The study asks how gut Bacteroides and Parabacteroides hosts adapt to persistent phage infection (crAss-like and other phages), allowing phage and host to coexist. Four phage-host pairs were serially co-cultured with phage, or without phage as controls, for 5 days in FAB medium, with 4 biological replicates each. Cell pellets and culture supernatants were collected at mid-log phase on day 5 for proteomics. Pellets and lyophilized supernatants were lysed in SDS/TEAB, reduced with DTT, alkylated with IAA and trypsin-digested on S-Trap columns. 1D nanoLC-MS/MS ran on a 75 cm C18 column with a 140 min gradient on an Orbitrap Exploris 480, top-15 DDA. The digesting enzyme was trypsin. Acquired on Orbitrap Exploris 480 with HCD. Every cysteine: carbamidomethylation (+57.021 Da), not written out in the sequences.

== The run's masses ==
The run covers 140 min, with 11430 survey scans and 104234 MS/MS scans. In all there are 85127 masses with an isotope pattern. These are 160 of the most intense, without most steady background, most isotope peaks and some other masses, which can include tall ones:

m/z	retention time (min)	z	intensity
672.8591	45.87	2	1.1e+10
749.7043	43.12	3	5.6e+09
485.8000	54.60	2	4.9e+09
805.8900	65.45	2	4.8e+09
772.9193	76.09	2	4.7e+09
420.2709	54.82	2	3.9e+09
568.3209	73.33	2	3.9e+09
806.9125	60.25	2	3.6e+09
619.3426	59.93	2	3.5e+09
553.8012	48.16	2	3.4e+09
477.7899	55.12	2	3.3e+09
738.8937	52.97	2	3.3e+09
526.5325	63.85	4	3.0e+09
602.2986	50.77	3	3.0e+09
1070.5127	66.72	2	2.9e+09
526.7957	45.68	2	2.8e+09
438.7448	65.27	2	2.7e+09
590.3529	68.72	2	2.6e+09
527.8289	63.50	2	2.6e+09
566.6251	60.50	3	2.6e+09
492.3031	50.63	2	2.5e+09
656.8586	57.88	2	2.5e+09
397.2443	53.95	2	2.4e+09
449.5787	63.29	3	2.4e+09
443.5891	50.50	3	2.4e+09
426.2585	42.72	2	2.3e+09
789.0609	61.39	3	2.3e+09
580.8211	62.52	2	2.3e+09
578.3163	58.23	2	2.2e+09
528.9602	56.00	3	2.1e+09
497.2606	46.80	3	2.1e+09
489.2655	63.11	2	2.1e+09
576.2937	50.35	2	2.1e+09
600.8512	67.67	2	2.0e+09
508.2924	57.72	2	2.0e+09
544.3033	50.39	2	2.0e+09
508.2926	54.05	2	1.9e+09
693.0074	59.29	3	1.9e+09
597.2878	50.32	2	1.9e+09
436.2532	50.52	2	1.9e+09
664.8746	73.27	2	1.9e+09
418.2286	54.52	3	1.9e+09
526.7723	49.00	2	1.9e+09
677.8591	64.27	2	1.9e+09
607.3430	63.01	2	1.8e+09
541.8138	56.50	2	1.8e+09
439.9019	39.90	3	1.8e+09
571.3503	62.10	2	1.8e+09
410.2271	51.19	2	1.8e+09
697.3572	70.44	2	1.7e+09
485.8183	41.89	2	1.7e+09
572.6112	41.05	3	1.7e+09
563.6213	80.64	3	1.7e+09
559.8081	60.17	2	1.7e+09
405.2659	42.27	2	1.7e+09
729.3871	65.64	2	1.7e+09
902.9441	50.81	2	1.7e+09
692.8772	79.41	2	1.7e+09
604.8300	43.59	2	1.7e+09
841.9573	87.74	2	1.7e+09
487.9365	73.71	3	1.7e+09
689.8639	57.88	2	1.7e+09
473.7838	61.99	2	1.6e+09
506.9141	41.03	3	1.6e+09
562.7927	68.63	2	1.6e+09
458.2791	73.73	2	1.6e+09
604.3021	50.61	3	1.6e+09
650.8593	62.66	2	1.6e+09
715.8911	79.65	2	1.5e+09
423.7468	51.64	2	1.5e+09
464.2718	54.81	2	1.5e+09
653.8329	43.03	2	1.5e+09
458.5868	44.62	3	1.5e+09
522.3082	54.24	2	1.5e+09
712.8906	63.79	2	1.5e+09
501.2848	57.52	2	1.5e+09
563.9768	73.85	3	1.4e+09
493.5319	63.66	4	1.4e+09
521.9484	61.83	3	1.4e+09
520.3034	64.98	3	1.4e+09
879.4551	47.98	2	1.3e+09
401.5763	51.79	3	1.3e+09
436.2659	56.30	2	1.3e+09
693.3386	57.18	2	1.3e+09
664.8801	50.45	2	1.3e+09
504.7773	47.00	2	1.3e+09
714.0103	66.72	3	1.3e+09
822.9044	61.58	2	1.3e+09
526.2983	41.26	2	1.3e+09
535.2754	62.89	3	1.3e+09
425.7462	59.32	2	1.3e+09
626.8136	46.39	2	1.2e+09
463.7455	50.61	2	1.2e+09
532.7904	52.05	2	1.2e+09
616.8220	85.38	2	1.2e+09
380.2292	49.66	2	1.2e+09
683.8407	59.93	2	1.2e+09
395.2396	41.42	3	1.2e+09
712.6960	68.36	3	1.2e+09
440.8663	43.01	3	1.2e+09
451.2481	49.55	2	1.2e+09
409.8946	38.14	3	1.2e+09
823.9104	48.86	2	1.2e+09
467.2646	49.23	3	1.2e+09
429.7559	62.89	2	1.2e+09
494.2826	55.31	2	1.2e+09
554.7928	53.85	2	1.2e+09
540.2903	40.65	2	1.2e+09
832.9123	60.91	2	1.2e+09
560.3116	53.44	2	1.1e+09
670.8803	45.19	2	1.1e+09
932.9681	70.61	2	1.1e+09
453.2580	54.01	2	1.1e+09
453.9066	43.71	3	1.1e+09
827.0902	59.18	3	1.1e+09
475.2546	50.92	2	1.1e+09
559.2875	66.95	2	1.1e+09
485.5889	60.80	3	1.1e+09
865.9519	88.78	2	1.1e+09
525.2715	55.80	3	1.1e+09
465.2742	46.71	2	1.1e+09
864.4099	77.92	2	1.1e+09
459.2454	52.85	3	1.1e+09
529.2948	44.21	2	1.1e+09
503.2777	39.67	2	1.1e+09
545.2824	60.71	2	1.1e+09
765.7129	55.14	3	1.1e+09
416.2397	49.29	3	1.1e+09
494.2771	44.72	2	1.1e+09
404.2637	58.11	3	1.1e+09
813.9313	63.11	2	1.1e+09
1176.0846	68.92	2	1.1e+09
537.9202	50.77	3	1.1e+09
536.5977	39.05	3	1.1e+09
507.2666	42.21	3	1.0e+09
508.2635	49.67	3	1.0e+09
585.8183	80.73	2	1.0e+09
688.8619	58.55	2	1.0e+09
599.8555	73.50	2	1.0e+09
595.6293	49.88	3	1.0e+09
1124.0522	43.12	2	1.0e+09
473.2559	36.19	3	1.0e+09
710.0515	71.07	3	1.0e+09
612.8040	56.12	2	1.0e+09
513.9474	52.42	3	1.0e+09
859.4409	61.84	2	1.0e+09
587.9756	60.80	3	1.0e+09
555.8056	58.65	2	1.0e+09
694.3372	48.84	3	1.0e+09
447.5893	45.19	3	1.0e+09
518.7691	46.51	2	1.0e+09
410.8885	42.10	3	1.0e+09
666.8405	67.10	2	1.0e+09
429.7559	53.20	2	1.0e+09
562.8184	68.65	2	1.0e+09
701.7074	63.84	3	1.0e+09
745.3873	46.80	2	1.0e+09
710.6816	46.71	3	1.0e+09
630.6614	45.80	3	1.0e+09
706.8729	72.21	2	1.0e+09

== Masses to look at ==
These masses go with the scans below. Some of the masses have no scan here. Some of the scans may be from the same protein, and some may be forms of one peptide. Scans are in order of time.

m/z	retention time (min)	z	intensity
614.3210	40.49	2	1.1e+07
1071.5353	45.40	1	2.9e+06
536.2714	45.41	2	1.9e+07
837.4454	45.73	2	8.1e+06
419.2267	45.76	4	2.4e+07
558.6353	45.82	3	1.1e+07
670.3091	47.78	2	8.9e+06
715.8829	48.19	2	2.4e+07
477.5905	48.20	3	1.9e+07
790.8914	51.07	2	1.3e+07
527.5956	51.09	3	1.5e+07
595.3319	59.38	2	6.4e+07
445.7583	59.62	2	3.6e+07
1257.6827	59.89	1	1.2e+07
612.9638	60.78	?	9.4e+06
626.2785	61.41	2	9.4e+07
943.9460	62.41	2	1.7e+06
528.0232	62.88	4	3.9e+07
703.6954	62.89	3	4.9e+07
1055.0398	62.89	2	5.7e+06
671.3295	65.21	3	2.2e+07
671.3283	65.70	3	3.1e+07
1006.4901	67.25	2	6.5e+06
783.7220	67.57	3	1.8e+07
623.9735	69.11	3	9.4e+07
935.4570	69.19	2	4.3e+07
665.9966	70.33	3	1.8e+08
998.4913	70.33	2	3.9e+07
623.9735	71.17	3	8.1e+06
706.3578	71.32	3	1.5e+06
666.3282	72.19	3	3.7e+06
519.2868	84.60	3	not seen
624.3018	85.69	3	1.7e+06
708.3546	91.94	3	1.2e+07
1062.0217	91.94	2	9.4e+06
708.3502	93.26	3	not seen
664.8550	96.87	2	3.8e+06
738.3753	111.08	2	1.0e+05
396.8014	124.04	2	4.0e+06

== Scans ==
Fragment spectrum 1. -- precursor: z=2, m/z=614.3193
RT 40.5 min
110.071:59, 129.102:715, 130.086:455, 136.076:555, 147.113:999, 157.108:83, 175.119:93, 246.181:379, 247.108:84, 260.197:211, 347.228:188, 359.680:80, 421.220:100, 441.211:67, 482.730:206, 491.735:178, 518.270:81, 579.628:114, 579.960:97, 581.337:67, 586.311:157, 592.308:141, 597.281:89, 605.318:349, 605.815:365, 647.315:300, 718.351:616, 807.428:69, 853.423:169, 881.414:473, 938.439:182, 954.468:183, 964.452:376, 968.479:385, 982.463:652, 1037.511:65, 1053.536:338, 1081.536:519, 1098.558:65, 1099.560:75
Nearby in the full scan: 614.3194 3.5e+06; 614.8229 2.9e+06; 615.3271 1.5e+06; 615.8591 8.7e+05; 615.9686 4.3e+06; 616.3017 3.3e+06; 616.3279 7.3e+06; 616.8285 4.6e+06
Leading candidate: RYTPEAYTVK
Reliability: 0.99
Fragment annotation: 147.113 (y1); 246.181 (y2); 347.228 (y3); 807.428 (y7); 421.220 (b3); 518.270 (b4); 647.315 (b5); 718.351 (b6); 359.680 (b6++); 881.414 (b7); 441.211 (b7++); 982.463 (b8); 491.735 (b8++); 1081.536 (b9); 129.102 (y1-H2O); 130.086 (y1-NH3); 964.452 (b8-H2O); 482.730 (b8-H2O++); 853.423 (a7); 954.468 (a8); 1053.536 (a9); 605.318 (precursor-H2O++); 136.076 (immonium Y); 605.815 (precursor-H2O++ isotope)

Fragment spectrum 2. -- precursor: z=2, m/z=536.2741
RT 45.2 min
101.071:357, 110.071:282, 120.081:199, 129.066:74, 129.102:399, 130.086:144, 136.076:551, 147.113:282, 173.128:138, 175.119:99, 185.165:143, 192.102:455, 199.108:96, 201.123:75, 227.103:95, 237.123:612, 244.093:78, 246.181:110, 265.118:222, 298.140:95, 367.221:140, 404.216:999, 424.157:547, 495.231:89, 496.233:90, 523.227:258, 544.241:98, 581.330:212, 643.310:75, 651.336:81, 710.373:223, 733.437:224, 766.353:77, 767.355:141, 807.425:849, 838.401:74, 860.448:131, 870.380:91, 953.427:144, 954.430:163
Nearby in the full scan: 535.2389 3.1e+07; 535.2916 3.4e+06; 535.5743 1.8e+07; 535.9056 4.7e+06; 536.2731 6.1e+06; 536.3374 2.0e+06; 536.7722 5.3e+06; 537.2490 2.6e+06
Against scan 1, the neutral mass is about 156.09 Da lighter. The peaks in common include scan 1's y1, y2 and y7.
Leading candidate: YTPEAYTVK
Reliability: 0.99
Fragment annotation: 147.113 (y1); 246.181 (y2); 581.330 (y5); 710.373 (y6); 807.425 (y7); 404.216 (y7++); 265.118 (b2); 129.102 (y1-H2O); 130.086 (y1-NH3); 544.241 (b5-H2O); 237.123 (a2); 173.128 (int. TV-CO); 199.108 (int. TP); 201.123 (int. TV); 227.103 (int. PE); 298.140 (int. PEA); 136.076 (immonium Y)

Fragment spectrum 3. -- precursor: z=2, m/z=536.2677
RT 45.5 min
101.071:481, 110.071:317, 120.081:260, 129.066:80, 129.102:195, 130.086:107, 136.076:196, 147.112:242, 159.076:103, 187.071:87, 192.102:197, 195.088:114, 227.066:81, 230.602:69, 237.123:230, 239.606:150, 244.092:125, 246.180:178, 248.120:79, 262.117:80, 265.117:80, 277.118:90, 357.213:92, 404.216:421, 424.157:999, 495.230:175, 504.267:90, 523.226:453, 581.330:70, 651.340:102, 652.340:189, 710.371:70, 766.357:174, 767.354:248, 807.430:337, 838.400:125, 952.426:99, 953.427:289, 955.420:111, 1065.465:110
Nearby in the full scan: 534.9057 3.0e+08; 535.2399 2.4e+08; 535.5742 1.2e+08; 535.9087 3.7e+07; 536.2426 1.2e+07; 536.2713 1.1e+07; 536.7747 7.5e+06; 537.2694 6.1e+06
The same precursor as scan 2 and at about the same time. The peaks in common include that scan's b2, y1, y2, y5, y6, y7 and y7++.
Leading candidate: YTPEAYTVK
Reliability: 0.90
Fragment annotation: 147.112 (y1); 246.180 (y2); 581.330 (y5); 710.371 (y6); 807.430 (y7); 404.216 (y7++); 265.117 (b2); 129.102 (y1-H2O); 130.086 (y1-NH3); 237.123 (a2); 136.076 (immonium Y)
Another precursor seems to contribute: HGDNVQDADFEEVK/3 at m/z 534.90, with 195.088 (b2); 424.157 (b4); 504.267 (y4); 523.226 (b5); 766.357 (y6); 952.426 (y8)

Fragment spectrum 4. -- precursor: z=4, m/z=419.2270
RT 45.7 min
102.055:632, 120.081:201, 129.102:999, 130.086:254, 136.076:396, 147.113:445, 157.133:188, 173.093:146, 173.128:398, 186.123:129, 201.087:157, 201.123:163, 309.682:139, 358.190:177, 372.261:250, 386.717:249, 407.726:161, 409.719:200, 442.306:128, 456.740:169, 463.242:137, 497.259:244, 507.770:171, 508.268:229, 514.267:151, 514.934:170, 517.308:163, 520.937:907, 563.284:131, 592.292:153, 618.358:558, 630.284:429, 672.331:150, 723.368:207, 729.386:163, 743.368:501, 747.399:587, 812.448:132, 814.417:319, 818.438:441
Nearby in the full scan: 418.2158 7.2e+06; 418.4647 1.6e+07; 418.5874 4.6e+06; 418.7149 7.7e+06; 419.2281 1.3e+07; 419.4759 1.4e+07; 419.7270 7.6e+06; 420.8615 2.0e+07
Leading candidate: IADRAESLAETVRDK
Reliability: 0.99
Fragment annotation: 147.113 (y1); 517.308 (y4); 618.358 (y5); 309.682 (y5++); 747.399 (y6); 818.438 (y7); 409.719 (y7++); 497.259 (y13+++); 520.937 (y14+++); 743.368 (b7); 129.102 (y1-H2O); 130.086 (y1-NH3); 729.386 (y6-H2O); 157.133 (a2); 173.093 (int. AE-CO); 173.128 (int. SL-CO); 201.087 (int. AE); 201.123 (int. SL); 102.055 (immonium E)

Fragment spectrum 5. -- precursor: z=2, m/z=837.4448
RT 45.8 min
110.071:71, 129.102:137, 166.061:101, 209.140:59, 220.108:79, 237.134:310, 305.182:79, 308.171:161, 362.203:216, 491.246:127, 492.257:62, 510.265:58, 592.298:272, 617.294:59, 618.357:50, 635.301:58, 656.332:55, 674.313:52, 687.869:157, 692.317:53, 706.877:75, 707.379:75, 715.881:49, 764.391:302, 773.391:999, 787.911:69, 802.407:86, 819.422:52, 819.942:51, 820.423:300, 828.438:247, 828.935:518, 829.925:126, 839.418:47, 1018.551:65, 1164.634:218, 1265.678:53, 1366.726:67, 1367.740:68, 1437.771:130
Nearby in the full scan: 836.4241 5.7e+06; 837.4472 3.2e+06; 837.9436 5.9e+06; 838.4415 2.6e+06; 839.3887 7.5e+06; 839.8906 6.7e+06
Leading candidate: IADRAESLAETVRDK
Reliability: 0.90
Fragment annotation: 618.357 (y5); 1018.551 (y9); 687.869 (y12++); 656.332 (b6); 706.877 (b13++); 764.391 (b14++); 129.102 (y1-H2O); 510.265 (b5-NH3); 839.418 (b8-NH3); 828.438 (precursor-H2O++); 828.935 (precursor-NH3++); 707.379 (b13++ isotope)

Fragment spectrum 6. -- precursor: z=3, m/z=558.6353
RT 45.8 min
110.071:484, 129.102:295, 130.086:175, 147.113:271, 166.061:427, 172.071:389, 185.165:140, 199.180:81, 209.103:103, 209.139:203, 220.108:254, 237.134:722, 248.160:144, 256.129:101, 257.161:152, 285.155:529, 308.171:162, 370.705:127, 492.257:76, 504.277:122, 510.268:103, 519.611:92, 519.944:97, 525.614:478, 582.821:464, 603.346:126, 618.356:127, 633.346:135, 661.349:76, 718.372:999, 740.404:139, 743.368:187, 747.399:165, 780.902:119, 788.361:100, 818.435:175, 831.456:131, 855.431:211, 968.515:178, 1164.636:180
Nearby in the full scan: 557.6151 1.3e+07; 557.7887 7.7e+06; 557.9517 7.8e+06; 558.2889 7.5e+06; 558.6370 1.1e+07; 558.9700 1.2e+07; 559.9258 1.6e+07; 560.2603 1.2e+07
Same neutral mass as scan 4, in a different charge state and at about the same time. The peaks in common include that scan's b7, y1, y5, y6 and y7.
Leading candidate: IADRAESLAETVRDK
Reliability: 0.90
Fragment annotation: 147.113 (y1); 618.356 (y5); 747.399 (y6); 818.435 (y7); 780.902 (y14++); 743.368 (b7); 129.102 (y1-H2O); 130.086 (y1-NH3); 510.268 (b5-NH3)

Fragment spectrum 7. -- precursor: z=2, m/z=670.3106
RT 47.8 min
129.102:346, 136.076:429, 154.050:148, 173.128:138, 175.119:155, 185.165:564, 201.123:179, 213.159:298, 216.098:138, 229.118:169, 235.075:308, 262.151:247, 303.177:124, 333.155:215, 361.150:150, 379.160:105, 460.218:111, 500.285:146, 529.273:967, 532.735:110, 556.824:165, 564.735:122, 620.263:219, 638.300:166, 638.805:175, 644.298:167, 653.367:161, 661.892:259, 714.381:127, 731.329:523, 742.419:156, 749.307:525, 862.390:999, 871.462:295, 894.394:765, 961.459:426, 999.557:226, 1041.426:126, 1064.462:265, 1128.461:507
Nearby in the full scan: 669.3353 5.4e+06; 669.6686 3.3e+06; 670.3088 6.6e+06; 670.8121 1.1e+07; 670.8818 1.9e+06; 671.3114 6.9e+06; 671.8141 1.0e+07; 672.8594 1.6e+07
Leading candidate: GGTYVLEQDDSR
Reliability: 0.99
Fragment annotation: 175.119 (y1); 262.151 (y2); 620.263 (y5); 749.307 (y6); 862.390 (y7); 961.459 (y8); 216.098 (b3); 379.160 (b4); 361.150 (b4-H2O); 460.218 (b5-H2O); 136.076 (immonium Y)
Another precursor seems to contribute: VLSM(+15.99)YSDPEQR/2 at m/z 670.81, with 213.159 (b2); 303.177 (y2); 529.273 (y4); 644.298 (y5); 731.329 (y6); 894.394 (y7); 1041.426 (y8); 1128.461 (y9)

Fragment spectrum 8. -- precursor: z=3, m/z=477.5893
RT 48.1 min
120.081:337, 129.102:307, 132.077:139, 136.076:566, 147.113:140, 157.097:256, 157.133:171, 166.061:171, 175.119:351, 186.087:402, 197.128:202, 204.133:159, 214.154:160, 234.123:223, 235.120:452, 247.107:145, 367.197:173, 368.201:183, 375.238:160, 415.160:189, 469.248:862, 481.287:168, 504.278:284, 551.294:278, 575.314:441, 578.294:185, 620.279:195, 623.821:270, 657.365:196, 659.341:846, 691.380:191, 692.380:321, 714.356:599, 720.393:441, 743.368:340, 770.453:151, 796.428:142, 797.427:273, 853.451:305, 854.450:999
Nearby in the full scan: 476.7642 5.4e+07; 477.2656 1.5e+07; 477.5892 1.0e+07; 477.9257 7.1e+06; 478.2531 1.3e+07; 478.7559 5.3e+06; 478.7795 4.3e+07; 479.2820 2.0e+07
Compared with scan 4, the neutral mass is about 243.13 Da lighter. The peaks in common include scan 4's b7. Moved by the same mass: scan 4's y6 to 504.278 (y4 here), y7 to 575.314 (y5 here).
Leading candidate: IADRAESLAETVR
Reliability: 0.99
Fragment annotation: 175.119 (y1); 375.238 (y3); 504.278 (y4); 575.314 (y5); 623.821 (y11++); 659.341 (y12++); 743.368 (b7); 157.133 (a2)

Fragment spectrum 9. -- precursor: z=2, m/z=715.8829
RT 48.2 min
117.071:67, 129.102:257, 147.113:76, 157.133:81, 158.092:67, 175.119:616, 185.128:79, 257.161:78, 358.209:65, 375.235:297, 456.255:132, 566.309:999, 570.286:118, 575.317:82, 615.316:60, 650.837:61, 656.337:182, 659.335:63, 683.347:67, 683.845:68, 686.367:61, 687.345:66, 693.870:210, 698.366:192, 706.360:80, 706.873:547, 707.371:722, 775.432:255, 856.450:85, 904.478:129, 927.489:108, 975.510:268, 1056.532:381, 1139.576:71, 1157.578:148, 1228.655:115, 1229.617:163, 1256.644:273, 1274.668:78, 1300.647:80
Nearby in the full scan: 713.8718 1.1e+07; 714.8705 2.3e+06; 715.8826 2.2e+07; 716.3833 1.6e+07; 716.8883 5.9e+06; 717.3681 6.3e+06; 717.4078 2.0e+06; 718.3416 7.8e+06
Same neutral mass as scan 8, in a different charge state and at about the same time. Shared peaks include scan 8's y1, y3, y5 and y12++.
Leading candidate: IADRAESLAETVR
Reliability: 0.99
Fragment annotation: 175.119 (y1); 375.235 (y3); 575.317 (y5); 775.432 (y7); 904.478 (y8); 975.510 (y9); 566.309 (y10++); 659.335 (y12++); 185.128 (b2); 456.255 (b4); 656.337 (b6); 856.450 (b8); 927.489 (b9); 1056.532 (b10); 1157.578 (b11); 1256.644 (b12); 158.092 (y1-NH3); 257.161 (y2-NH3); 358.209 (y3-NH3); 1229.617 (y11-NH3); 1300.647 (y12-NH3); 1139.576 (b11-H2O); 570.286 (b11-H2O++); 157.133 (a2); 1228.655 (a12); 706.873 (precursor-H2O++); 707.371 (precursor-NH3++)

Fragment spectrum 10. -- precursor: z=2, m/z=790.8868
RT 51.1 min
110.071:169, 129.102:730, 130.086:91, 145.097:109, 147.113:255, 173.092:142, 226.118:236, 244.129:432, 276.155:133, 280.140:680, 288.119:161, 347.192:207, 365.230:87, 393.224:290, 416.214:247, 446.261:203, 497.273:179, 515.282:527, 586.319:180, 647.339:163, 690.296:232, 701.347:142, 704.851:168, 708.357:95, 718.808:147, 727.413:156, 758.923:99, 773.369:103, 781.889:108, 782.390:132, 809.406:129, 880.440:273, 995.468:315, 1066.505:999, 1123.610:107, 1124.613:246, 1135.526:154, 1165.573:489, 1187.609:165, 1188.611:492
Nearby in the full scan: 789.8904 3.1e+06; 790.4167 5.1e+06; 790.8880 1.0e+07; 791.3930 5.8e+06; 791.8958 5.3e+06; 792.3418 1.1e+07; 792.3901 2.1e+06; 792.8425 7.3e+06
Leading candidate: TADKVADATFDVAEK
Reliability: 0.90
Fragment annotation: 147.113 (y1); 276.155 (y2); 347.192 (y3); 446.261 (y4); 708.357 (y6); 809.406 (y7); 880.440 (y8); 995.468 (y9); 1066.505 (y10); 1165.573 (y11); 647.339 (y12++); 704.851 (y13++); 173.092 (b2); 288.119 (b3); 416.214 (b4); 515.282 (b5); 586.319 (b6); 701.347 (b7); 1135.526 (b11); 129.102 (y1-H2O); 130.086 (y1-NH3); 497.273 (b5-H2O); 145.097 (a2); 781.889 (precursor-H2O++); 244.129 (int. DK); 782.390 (precursor-H2O++ isotope)

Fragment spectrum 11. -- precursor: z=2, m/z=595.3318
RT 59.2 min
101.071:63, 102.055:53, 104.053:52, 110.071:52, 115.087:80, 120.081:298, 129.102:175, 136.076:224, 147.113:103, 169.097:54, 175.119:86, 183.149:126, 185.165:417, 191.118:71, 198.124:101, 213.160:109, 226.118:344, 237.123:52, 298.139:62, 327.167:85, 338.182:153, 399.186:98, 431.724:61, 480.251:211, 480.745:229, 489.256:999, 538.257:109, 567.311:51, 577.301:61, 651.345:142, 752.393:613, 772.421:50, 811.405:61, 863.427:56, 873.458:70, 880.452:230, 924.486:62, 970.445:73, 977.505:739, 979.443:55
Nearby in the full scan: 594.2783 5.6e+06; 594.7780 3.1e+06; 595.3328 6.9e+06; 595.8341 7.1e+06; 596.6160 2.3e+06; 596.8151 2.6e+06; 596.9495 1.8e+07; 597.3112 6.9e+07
Leading candidate: VIPQTLAEYR
Reliability: 0.99
Fragment annotation: 175.119 (y1); 338.182 (y2); 538.257 (y4); 651.345 (y5); 752.393 (y6); 880.452 (y7); 977.505 (y8); 489.256 (y8++); 213.160 (b2); 863.427 (y7-NH3); 431.724 (y7-H2O++); 480.251 (y8-H2O++); 480.745 (y8-NH3++); 185.165 (a2); 198.124 (int. PQ-CO); 226.118 (int. PQ); 327.167 (int. PQT); 101.071 (immonium Q); 102.055 (immonium E); 136.076 (immonium Y)

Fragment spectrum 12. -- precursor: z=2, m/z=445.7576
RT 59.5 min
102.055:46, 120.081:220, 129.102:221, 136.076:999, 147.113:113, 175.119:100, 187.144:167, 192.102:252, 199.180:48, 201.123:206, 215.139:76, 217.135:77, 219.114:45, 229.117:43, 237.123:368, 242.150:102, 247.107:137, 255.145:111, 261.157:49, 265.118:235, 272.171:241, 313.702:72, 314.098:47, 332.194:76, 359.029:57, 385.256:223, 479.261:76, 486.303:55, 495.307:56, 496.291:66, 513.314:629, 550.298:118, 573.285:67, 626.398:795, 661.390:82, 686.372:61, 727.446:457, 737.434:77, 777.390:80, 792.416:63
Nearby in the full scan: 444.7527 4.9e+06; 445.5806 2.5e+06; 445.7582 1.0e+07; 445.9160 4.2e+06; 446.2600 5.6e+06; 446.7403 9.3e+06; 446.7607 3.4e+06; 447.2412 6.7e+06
Leading candidate: YTIQIPR
Reliability: 0.99
Fragment annotation: 175.119 (y1); 272.171 (y2); 385.256 (y3); 513.314 (y4); 626.398 (y5); 313.702 (y5++); 727.446 (y6); 265.118 (b2); 255.145 (y2-NH3); 495.307 (y4-H2O); 496.291 (y4-NH3); 247.107 (b2-H2O); 237.123 (a2); 187.144 (int. TI-CO); 215.139 (int. TI); 242.150 (int. IQ); 136.076 (immonium Y)

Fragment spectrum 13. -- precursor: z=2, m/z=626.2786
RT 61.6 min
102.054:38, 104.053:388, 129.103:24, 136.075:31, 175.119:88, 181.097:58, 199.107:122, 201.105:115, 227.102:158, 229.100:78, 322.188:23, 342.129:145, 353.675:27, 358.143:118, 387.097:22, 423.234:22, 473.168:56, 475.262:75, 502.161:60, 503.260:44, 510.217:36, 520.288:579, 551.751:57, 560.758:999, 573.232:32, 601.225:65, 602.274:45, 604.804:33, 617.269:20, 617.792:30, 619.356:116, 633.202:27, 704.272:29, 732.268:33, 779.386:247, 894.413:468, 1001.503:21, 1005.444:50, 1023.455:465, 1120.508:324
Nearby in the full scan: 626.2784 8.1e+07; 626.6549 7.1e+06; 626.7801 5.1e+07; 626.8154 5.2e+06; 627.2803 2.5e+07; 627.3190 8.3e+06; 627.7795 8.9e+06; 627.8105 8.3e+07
Leading candidate: no reliable match

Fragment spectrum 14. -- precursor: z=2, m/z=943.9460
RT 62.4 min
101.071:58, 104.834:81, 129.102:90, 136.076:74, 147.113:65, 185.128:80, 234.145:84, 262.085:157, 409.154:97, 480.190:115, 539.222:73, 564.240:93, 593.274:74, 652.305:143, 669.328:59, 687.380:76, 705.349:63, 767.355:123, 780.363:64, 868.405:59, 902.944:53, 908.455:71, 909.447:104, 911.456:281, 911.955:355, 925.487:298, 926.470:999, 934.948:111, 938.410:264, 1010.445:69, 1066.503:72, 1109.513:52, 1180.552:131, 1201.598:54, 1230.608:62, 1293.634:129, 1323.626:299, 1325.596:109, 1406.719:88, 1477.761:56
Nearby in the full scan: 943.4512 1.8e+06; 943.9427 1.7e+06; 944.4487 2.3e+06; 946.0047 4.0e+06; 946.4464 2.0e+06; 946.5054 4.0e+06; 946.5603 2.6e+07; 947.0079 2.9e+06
Leading candidate: NM(+15.99)FALLDKPGYEEESK
Reliability: 0.99
Fragment annotation: 147.113 (y1); 234.145 (y2); 938.410 (y8); 1066.503 (y9); 262.085 (b2); 409.154 (b3); 480.190 (b4); 593.274 (b5); 129.102 (y1-H2O); 136.076 (immonium Y)

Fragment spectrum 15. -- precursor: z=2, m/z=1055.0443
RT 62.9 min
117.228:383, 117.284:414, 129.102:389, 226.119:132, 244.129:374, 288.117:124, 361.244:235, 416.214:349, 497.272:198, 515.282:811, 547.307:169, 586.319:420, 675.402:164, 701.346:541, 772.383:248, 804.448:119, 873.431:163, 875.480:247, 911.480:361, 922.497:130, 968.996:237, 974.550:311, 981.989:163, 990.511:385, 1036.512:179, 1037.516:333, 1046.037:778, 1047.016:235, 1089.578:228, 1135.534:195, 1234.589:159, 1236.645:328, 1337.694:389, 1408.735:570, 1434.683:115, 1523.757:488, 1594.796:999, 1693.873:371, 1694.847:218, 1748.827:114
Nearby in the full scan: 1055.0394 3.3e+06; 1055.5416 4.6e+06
Compared with scan 10, the neutral mass is about 528.31 Da heavier. Recurring here: scan 10's b3, b4, b5, b6, b7 and b11. Shifted by that mass: that scan's y6 to 1236.645 (y11 here), y7 to 1337.694 (y12 here), y8 to 1408.735 (y13 here), y9 to 1523.757 (y14 here), y10 to 1594.796 (y15 here).
Leading candidate: TADKVADATFDVAEKADTLK
Reliability: 0.99
Fragment annotation: 361.244 (y3); 547.307 (y5); 675.402 (y6); 804.448 (y7); 875.480 (y8); 974.550 (y9); 1089.578 (y10); 1236.645 (y11); 1337.694 (y12); 1408.735 (y13); 1523.757 (y14); 1594.796 (y15); 1693.873 (y16); 911.480 (y17++); 968.996 (y18++); 288.117 (b3); 416.214 (b4); 515.282 (b5); 586.319 (b6); 701.346 (b7); 772.383 (b8); 873.431 (b9); 1135.534 (b11); 1234.589 (b12); 1434.683 (b14); 1748.827 (b17); 981.989 (b19++); 129.102 (y1-H2O); 497.272 (b5-H2O); 1046.037 (precursor-H2O++); 244.129 (int. DK)

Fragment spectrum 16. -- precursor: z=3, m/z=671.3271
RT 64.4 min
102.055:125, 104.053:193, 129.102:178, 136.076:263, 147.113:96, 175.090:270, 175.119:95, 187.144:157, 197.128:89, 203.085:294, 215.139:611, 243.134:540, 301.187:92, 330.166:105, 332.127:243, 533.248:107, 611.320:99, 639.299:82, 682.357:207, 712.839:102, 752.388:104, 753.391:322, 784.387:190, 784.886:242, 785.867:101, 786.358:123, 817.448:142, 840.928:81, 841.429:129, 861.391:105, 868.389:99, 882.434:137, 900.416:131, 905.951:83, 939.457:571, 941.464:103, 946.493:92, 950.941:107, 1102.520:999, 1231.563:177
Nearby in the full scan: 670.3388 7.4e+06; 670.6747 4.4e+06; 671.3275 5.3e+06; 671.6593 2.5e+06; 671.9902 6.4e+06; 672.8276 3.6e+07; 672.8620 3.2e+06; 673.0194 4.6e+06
Leading candidate: MAELGTQLAHVDGGVPNM(+15.99)R
Reliability: 0.90
Fragment annotation: 175.119 (y1); 533.248 (y4); 861.391 (y8); 784.387 (y15++); 840.928 (y16++); 203.085 (b2); 332.127 (b3); 752.388 (y15-CH4SO++); 175.090 (a2); 102.055 (immonium E); 104.053 (immonium M); 784.886 (y15++ isotope); 841.429 (y16++ isotope)

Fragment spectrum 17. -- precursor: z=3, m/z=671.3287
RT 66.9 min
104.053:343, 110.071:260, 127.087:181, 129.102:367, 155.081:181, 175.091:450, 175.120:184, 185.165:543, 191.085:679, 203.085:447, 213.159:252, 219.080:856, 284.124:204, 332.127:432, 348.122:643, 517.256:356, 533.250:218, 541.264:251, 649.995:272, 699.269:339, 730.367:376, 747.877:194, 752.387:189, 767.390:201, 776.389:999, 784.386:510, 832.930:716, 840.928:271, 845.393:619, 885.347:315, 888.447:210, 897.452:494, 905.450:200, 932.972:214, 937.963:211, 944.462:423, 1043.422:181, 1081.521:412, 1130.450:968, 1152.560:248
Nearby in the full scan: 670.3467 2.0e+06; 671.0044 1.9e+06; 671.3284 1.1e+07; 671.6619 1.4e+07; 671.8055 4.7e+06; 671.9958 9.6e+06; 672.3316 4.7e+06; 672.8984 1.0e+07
Leading candidate: M(+15.99)AELGTQLAHVDGGVPNMR
Reliability: 0.99
Fragment annotation: 175.120 (y1); 517.256 (y4); 730.367 (y7); 845.393 (y8); 944.462 (y9); 1081.521 (y10); 541.264 (y10++); 1152.560 (y11); 747.877 (y14++); 776.389 (y15++); 832.930 (y16++); 897.452 (y17++); 932.972 (y18++); 219.080 (b2); 348.122 (b3); 767.390 (y15-H2O++); 888.447 (y17-H2O++); 155.081 (b2-CH4SO); 284.124 (b3-CH4SO); 191.085 (a2); 649.995 (precursor-CH4SO+++); 104.053 (immonium M); 110.071 (immonium H)

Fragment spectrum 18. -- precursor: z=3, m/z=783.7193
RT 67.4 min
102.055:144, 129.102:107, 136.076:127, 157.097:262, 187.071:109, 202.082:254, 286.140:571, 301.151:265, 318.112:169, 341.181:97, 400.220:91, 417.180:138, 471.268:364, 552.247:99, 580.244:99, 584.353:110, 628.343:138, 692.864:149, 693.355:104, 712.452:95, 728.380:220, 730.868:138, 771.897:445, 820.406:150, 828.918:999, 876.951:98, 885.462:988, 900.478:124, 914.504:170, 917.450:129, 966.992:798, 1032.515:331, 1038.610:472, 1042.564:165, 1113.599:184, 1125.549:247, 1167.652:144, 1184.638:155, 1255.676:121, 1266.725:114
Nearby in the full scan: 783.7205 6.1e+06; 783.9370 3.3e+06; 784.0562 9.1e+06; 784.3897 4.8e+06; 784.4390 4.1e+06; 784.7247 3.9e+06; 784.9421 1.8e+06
Leading candidate: VGEMYLNSAEAAAQSDKLPQAR
Reliability: 0.99
Fragment annotation: 471.268 (y4); 584.353 (y5); 712.452 (y6); 914.504 (y8); 1042.564 (y9); 1113.599 (y10); 1184.638 (y11); 1255.676 (y12); 628.343 (y12++); 692.864 (y13++); 728.380 (y14++); 771.897 (y15++); 828.918 (y16++); 885.462 (y17++); 966.992 (y18++); 1032.515 (y19++); 1125.549 (y21++); 157.097 (b2); 286.140 (b3); 417.180 (b4); 580.244 (b5); 820.406 (y16-NH3++); 876.951 (y17-NH3++); 129.102 (a2); 552.247 (a5); 187.071 (int. GE); 318.112 (int. GEM); 102.055 (immonium E); 136.076 (immonium Y)
Another precursor seems to contribute: SNVVEPGIFHQVIK/2 at m/z 783.94, with 202.082 (b2); 301.151 (b3); 400.220 (b4); 1038.610 (y9); 1167.652 (y10); 1266.725 (y11)

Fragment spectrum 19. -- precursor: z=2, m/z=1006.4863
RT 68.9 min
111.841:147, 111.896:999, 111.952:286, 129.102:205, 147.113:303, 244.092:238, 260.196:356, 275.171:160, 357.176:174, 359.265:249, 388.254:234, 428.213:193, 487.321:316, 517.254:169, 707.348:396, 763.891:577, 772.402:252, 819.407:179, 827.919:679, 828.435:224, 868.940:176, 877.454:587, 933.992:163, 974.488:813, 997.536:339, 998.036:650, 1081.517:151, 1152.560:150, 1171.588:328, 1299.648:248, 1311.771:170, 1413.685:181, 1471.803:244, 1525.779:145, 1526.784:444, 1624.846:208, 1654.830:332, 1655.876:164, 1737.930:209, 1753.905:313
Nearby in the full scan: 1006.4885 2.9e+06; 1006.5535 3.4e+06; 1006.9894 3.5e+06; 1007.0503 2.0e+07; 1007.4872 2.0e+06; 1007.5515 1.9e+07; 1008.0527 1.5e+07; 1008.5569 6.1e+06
Same neutral mass as scan 17, at another charge, but 2 min later. Shared peaks include scan 17's y4, y10 and y11.
Leading candidate: M(+15.99)AELGTQLAHVDGGVPNMR
Reliability: 0.60
Close rivals: DEPNQSDFSIIYNTLQK 0.05
Fragment annotation for the first candidate: 517.254 (y4); 1081.517 (y10); 1152.560 (y11); 974.488 (precursor-CH4SO++)
Another precursor seems to contribute: ENIALCGSSNRPIIVLQK/2 at m/z 1006.55, with 147.113 (y1); 244.092 (b2); 275.171 (y2); 357.176 (b3); 388.254 (y3); 428.213 (b4); 487.321 (y4); 1311.771 (y12); 1471.803 (y13); 1525.779 (b14); 1624.846 (b15); 1737.930 (b16)

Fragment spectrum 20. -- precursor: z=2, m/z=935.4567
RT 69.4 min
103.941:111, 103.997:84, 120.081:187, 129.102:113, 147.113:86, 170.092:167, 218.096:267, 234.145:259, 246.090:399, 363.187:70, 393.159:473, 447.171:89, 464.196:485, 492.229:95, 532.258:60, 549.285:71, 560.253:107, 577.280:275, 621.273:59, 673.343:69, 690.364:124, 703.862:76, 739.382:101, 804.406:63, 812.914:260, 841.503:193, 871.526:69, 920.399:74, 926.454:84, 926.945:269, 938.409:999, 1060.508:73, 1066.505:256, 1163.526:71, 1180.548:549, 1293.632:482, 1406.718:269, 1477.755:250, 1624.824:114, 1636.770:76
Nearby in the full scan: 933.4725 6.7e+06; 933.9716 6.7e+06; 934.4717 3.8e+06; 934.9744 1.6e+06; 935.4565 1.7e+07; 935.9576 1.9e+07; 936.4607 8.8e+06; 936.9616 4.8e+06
Leading candidate: NMFALLNKPGYEEESK
Reliability: 0.99
Fragment annotation: 147.113 (y1); 234.145 (y2); 363.187 (y3); 492.229 (y4); 621.273 (y5); 938.409 (y8); 1066.505 (y9); 1180.548 (y10); 1293.632 (y11); 1406.718 (y12); 703.862 (y12++); 1477.755 (y13); 739.382 (y13++); 1624.824 (y14); 812.914 (y14++); 246.090 (b2); 393.159 (b3); 464.196 (b4); 577.280 (b5); 690.364 (b6); 804.406 (b7); 1636.770 (b14); 129.102 (y1-H2O); 920.399 (y8-H2O); 1163.526 (y10-NH3); 447.171 (b4-NH3); 560.253 (b5-NH3); 673.343 (b6-NH3); 218.096 (a2); 549.285 (a5); 926.454 (precursor-H2O++); 926.945 (precursor-NH3++); 120.081 (immonium F)

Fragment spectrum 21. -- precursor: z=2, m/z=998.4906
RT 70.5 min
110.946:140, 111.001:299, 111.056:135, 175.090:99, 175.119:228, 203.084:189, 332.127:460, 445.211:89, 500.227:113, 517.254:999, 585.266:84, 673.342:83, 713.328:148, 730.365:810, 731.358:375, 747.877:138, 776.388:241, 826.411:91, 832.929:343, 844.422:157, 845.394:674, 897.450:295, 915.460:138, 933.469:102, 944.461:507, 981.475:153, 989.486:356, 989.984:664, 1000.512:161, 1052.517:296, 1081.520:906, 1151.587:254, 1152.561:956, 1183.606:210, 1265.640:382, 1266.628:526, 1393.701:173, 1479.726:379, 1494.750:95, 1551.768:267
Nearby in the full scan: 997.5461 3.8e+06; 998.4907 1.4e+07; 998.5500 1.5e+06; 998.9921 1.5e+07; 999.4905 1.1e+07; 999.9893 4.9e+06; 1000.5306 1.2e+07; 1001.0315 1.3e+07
Against scan 16, the neutral mass is about 15.99 Da lighter. Recurring here: scan 16's b2, b3 and y1. Moved by the same mass, divided by the ion's charge: that scan's y4 to 517.254, y8 to 845.394, y15++ to 776.388, y16++ to 832.929.
Leading candidate: MAELGTQLAHVDGGVPNMR
Reliability: 0.99
Fragment annotation: 175.119 (y1); 517.254 (y4); 673.342 (y6); 730.365 (y7); 845.394 (y8); 944.461 (y9); 1081.520 (y10); 1152.561 (y11); 1265.640 (y12); 1393.701 (y13); 1494.750 (y14); 747.877 (y14++); 1551.768 (y15); 776.388 (y15++); 832.929 (y16++); 897.450 (y17++); 203.084 (b2); 332.127 (b3); 445.211 (b4); 844.422 (b8); 915.460 (b9); 1052.517 (b10); 1151.587 (b11); 1479.726 (b15); 500.227 (y4-NH3); 585.266 (b6-H2O); 713.328 (b7-H2O); 826.411 (b8-H2O); 731.358 (b15-H2O++); 175.090 (a2); 989.486 (precursor-H2O++); 989.984 (precursor-NH3++)

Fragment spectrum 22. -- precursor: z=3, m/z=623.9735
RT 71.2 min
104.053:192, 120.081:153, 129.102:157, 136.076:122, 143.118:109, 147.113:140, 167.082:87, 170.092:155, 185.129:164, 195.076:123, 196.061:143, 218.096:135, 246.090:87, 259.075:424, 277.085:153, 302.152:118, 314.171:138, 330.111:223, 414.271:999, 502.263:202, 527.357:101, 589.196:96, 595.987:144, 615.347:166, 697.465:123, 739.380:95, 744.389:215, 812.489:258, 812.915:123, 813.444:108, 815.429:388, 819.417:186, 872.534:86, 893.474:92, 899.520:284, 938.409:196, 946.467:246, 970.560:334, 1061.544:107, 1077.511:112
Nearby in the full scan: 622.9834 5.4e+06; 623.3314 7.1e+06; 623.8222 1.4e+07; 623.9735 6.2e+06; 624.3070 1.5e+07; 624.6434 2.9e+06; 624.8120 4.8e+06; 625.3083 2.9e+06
Same neutral mass as scan 20, at another charge, but 2 min later. Recurring here: that scan's b2, y1, y8, y13++ and y14++.
Leading candidate: NMFALLNKPGYEEESK
Reliability: 0.90
Fragment annotation: 147.113 (y1); 938.409 (y8); 739.380 (y13++); 812.915 (y14++); 246.090 (b2); 129.102 (y1-H2O); 218.096 (a2); 104.053 (immonium M); 120.081 (immonium F); 136.076 (immonium Y)

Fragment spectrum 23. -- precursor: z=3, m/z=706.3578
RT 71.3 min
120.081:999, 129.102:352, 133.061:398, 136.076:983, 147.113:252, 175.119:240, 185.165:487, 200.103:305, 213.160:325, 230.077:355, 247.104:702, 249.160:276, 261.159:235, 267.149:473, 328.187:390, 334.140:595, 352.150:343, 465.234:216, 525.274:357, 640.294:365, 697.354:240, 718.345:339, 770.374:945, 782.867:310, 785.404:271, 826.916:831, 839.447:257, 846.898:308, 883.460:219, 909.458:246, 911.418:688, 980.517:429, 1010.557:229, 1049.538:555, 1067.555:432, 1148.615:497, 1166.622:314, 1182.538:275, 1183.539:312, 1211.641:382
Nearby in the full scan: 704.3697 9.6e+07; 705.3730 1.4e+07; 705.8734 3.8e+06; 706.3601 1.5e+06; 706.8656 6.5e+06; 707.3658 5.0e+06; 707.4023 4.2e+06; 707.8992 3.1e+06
Leading candidate: no confident match

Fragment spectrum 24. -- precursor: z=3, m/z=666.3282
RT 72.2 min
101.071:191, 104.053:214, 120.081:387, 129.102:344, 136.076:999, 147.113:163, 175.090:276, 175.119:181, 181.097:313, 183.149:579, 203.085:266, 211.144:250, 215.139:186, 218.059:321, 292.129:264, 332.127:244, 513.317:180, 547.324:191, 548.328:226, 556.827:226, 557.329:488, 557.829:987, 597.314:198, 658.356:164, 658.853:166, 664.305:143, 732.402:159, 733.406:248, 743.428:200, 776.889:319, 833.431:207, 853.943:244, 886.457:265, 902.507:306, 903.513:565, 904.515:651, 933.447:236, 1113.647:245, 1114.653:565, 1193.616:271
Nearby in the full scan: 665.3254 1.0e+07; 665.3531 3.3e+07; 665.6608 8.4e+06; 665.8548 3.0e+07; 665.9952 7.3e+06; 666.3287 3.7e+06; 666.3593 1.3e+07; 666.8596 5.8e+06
Leading candidate: MAELGTQLAHVDGGVPN(+0.98)MR
Reliability: 0.20
Close rivals: MAELGTQ(+0.98)LAHVDGGVPNMR 0.05
Fragment annotation for the first candidate: 175.119 (y1); 776.889 (y15++); 833.431 (y16++); 933.447 (y18++); 203.085 (b2); 332.127 (b3); 175.090 (a2); 101.071 (immonium Q); 104.053 (immonium M)

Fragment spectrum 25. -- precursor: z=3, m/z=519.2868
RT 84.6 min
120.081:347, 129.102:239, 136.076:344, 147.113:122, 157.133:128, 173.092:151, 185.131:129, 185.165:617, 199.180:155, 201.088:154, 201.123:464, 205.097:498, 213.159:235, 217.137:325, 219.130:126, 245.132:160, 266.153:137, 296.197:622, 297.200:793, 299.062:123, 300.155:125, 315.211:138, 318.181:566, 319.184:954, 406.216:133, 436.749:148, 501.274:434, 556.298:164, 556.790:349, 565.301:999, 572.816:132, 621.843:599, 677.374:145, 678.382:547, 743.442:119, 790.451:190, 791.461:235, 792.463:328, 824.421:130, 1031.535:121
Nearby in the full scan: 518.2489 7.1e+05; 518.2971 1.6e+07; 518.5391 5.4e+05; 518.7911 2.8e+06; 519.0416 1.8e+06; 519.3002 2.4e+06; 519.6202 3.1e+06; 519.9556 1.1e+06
Leading candidate: EALIQEILDERAR
Reliability: 0.99
Fragment annotation: 266.153 (y4++); 436.749 (y7++); 501.274 (y8++); 565.301 (y9++); 621.843 (y10++); 678.382 (y11++); 201.088 (b2); 556.298 (y9-H2O++); 556.790 (y9-NH3++); 173.092 (a2)

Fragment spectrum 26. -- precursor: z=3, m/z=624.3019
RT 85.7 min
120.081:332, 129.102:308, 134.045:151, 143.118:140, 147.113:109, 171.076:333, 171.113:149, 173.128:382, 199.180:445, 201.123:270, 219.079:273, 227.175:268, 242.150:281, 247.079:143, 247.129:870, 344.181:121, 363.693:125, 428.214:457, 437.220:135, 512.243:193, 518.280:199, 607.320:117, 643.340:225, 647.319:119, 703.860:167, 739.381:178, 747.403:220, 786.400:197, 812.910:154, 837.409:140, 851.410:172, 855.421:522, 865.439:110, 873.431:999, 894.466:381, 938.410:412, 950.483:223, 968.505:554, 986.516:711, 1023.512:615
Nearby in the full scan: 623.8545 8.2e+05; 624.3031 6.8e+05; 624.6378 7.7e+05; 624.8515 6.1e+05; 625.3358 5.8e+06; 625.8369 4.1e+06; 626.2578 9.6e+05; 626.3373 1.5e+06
Against scan 20, this peptide measures about 0.99 Da heavier. Shared peaks include scan 20's y1, y8, y12++, y13++ and y14++.
Leading candidate: N(+0.98)MFALLNKPGYEEESK
Reliability: 0.90
Fragment annotation: 147.113 (y1); 938.410 (y8); 647.319 (y11++); 703.860 (y12++); 739.381 (y13++); 812.910 (y14++); 129.102 (y1-H2O); 219.079 (a2); 120.081 (immonium F)

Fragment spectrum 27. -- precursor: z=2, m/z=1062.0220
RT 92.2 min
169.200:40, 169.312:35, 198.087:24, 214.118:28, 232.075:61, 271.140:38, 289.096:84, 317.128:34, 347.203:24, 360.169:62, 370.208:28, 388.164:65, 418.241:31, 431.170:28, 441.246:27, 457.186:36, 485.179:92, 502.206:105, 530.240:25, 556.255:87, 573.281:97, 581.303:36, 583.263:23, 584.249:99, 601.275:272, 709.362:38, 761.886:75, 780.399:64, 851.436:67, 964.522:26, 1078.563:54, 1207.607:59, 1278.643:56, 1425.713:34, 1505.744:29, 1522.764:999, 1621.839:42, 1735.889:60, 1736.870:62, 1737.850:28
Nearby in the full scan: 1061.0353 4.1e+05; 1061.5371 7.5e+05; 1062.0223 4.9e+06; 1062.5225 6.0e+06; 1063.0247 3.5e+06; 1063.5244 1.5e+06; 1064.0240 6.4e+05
Leading candidate: ACGVNVPFAENLAAQYAATR
Reliability: 0.99
Fragment annotation: 347.203 (y3); 418.241 (y4); 581.303 (y5); 709.362 (y6); 780.399 (y7); 851.436 (y8); 964.522 (y9); 1078.563 (y10); 1207.607 (y11); 1278.643 (y12); 1425.713 (y13); 1522.764 (y14); 761.886 (y14++); 1621.839 (y15); 1735.889 (y16); 232.075 (b2); 289.096 (b3); 388.164 (b4); 502.206 (b5); 601.275 (b6); 1505.744 (y14-NH3); 485.179 (b5-NH3); 583.263 (b6-H2O); 584.249 (b6-NH3); 360.169 (a4); 573.281 (a6); 214.118 (int. VN); 271.140 (int. GVN); 317.128 (int. CGV); 370.208 (int. GVNV); 431.170 (int. CGVN)

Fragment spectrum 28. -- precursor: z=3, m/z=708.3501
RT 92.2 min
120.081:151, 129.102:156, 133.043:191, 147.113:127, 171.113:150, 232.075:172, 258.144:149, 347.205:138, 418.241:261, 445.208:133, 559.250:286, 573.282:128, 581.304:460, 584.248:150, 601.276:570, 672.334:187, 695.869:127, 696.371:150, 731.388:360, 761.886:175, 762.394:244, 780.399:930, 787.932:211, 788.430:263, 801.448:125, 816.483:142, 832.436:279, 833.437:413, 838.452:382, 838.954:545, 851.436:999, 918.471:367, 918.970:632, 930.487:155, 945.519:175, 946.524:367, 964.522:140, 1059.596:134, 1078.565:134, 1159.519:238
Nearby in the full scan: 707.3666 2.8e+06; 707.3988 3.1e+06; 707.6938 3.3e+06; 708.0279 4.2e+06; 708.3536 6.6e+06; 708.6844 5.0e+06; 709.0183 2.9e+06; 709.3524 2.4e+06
Same neutral mass as scan 27, in a different charge state and at about the same time. Shared peaks include scan 27's y3, y4, y5, y7, y8, y9, y10 and y14++.
Leading candidate: ACGVNVPFAENLAAQYAATR
Reliability: 0.90
Fragment annotation: 347.205 (y3); 418.241 (y4); 581.304 (y5); 780.399 (y7); 851.436 (y8); 964.522 (y9); 1078.565 (y10); 761.886 (y14++); 232.075 (b2); 601.276 (b6); 1159.519 (b11); 762.394 (y7-H2O); 584.248 (b6-NH3); 573.282 (a6); 445.208 (int. PFAE); 559.250 (int. PFAEN); 672.334 (int. PFAENL); 120.081 (immonium F); 133.043 (immonium C(cam))

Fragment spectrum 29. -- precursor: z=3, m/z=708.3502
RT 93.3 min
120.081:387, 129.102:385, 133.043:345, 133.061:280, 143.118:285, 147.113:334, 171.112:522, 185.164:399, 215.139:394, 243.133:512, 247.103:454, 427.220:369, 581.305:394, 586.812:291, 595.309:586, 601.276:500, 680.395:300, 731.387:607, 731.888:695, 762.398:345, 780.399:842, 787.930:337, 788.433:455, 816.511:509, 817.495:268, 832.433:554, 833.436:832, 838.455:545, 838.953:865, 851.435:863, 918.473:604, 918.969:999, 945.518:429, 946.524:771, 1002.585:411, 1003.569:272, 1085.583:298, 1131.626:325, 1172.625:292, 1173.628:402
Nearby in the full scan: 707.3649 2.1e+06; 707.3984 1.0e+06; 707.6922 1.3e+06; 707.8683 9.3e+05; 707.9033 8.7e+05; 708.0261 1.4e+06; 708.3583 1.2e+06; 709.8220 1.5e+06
The same precursor as scan 28. Shared peaks include scan 28's b6, y5, y7 and y8.
Leading candidate: ACGVNVPFAENLAAQYAATR
Reliability: 0.60
Fragment annotation: 581.305 (y5); 780.399 (y7); 851.435 (y8); 601.276 (b6); 762.398 (y7-H2O); 833.436 (y8-H2O); 946.524 (y9-H2O); 595.309 (y11-H2O++); 120.081 (immonium F); 133.043 (immonium C(cam))

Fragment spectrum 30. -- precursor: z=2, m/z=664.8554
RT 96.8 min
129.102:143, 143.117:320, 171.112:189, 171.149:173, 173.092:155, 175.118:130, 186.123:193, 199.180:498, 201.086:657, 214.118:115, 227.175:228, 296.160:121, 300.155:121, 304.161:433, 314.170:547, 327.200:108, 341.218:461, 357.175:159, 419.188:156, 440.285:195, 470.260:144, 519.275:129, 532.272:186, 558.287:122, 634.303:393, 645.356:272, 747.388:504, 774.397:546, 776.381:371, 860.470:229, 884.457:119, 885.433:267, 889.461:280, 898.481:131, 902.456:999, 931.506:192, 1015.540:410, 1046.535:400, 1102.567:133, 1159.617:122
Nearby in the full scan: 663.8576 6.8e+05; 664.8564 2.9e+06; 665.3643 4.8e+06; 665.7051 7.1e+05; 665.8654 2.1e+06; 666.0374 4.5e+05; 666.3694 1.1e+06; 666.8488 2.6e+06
Leading candidate: EALIQEILDER
Reliability: 0.99
Fragment annotation: 175.118 (y1); 304.161 (y2); 419.188 (y3); 532.272 (y4); 645.356 (y5); 774.397 (y6); 902.456 (y7); 1015.540 (y8); 201.086 (b2); 314.170 (b3); 885.433 (y7-NH3); 296.160 (b3-H2O); 173.092 (a2)
Another precursor seems to contribute: IINVLGSDGKLAE/2 at m/z 664.87, with 227.175 (b2); 341.218 (b3); 440.285 (b4); 776.381 (y8); 889.461 (y9); 1102.567 (y11)

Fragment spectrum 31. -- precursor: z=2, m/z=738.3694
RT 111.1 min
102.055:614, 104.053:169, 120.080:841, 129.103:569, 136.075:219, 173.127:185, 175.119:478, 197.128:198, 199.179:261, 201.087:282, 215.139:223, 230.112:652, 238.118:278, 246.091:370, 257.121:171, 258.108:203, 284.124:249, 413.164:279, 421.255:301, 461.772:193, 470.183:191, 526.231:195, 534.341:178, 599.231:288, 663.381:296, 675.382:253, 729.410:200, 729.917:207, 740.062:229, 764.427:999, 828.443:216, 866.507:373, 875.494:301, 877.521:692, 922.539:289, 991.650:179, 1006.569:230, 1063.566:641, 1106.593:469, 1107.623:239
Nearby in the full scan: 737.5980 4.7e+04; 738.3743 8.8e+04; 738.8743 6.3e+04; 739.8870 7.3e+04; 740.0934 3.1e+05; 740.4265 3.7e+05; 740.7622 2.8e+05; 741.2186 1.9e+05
Leading candidate: (-17.03)-QTAEGEITELFVR
Reliability: 0.99
Fragment annotation: 175.119 (y1); 421.255 (y3); 534.341 (y4); 663.381 (y5); 764.427 (y6); 877.521 (y7); 1006.569 (y8); 1063.566 (y9); 284.124 (b3); 413.164 (b4); 470.183 (b5); 599.231 (b6); 197.128 (int. IT-H2O); 201.087 (int. AE); 215.139 (int. IT); 258.108 (int. AEG); 102.055 (immonium E); 120.080 (immonium F)

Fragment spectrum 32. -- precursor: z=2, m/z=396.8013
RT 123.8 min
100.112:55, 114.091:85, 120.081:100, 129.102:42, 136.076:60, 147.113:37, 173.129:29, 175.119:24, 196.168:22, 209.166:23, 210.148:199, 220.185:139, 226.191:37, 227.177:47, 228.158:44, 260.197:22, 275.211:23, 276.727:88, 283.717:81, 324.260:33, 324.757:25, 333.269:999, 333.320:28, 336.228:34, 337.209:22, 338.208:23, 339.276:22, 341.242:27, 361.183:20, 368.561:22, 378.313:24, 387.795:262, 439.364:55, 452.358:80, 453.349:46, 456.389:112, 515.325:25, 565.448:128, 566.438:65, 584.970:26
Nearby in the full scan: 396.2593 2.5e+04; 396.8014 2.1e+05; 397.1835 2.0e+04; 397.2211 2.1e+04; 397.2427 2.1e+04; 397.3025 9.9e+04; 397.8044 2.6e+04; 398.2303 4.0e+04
Leading candidate: no reliable match

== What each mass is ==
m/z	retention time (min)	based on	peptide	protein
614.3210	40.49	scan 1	RYTPEAYTVK	SusD family protein (A0A6N2RSD7)
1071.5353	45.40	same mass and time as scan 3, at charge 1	YTPEAYTVK	SusD family protein (A0A6N2RSD7)
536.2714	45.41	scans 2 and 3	YTPEAYTVK	SusD family protein (A0A6N2RSD7)
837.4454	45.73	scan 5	IADRAESLAETVRDK	YtxH domain-containing protein (A0A6N2XF78)
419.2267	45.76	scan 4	IADRAESLAETVRDK	YtxH domain-containing protein (A0A6N2XF78)
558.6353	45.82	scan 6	IADRAESLAETVRDK	YtxH domain-containing protein (A0A6N2XF78)
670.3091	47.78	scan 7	GGTYVLEQDDSR	SusD family protein (A0A6N2RSD7)
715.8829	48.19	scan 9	IADRAESLAETVR	YtxH domain-containing protein (A0A6N2XF78)
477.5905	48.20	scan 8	IADRAESLAETVR	YtxH domain-containing protein (A0A6N2XF78)
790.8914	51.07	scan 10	TADKVADATFDVAEK	YtxH domain-containing protein (A0A6N2XF78)
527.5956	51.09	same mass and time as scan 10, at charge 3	TADKVADATFDVAEK	YtxH domain-containing protein (A0A6N2XF78)
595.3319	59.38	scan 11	VIPQTLAEYR	SusD family protein (A0A6N2RSD7)
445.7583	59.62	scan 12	YTIQIPR	SusD family protein (A0A6N2RSD7)
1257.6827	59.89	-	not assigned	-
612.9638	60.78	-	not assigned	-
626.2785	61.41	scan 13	not assigned	-
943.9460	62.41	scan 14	NM(+15.99)FALLDKPGYEEESK	pgi (or a close relative)
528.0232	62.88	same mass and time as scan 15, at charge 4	TADKVADATFDVAEKADTLK	YtxH domain-containing protein (A0A6N2XF78)
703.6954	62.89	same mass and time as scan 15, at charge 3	TADKVADATFDVAEKADTLK	YtxH domain-containing protein (A0A6N2XF78)
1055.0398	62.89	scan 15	TADKVADATFDVAEKADTLK	YtxH domain-containing protein (A0A6N2XF78)
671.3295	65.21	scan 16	MAELGTQLAHVDGGVPNM(+15.99)R	pgi
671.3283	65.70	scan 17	M(+15.99)AELGTQLAHVDGGVPNMR	pgi
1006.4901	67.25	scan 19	M(+15.99)AELGTQLAHVDGGVPNMR (uncertain)	pgi, if the peptide is right
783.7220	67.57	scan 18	VGEMYLNSAEAAAQSDKLPQAR	SusD family protein (A0A6N2RSD7)
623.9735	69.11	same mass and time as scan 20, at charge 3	NMFALLNKPGYEEESK	pgi
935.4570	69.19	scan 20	NMFALLNKPGYEEESK	pgi
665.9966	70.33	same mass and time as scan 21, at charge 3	MAELGTQLAHVDGGVPNMR	pgi
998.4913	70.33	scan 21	MAELGTQLAHVDGGVPNMR	pgi
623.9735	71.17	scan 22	NMFALLNKPGYEEESK	pgi
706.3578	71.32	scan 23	not assigned	-
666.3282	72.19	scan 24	MAELGTQLAHVDGGVPN(+0.98)MR (only a guess)	pgi, if the peptide is right
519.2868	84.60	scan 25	EALIQEILDERAR	SusD family protein (A0A6N2RSD7)
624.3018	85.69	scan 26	N(+0.98)MFALLNKPGYEEESK	pgi
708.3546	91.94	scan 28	ACGVNVPFAENLAAQYAATR	pgi
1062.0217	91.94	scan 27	ACGVNVPFAENLAAQYAATR	pgi
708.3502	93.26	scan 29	ACGVNVPFAENLAAQYAATR (uncertain)	pgi, if the peptide is right
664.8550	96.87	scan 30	EALIQEILDER	SusD family protein (A0A6N2RSD7)
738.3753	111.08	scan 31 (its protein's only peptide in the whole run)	(-17.03)-QTAEGEITELFVR	Lipid A biosynthesis (KDO)2-(Lauroyl)-lipid IVA acyltransferase (A0A139KNQ0) (rests on one peptide)
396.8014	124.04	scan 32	not assigned	-

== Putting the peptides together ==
- Scans 1, 2, 3, 7, 11, 12, 18, 25 and 30: 8 peptides of SusD family protein (BILFYP9_00768, A0A6N2RSD7, Bacteroides intestinalis). These scans cover residues 30-39, 325-346, 356-365, 375-387 and 413-431 of its 442 residues.
- Scans 4, 5, 6, 8, 9, 10 and 15: 4 peptides of YtxH domain-containing protein (BILFYP9_04614, A0A6N2XF78, Bacteroides intestinalis). These scans cover residues 45-59 and 67-86 of its 98 residues.
- Scans 14, 16, 17, 20, 21, 22, 26, 27 and 28: 4 peptides of Glucose-6-phosphate isomerase (pgi, A0A3E4KYN7, Bacteroides intestinalis). These scans cover residues 235-254, 361-379 and 424-439 of its 445 residues. 1 of the peptides could also come from a close relative. Scans 19, 24 and 29 may belong here too.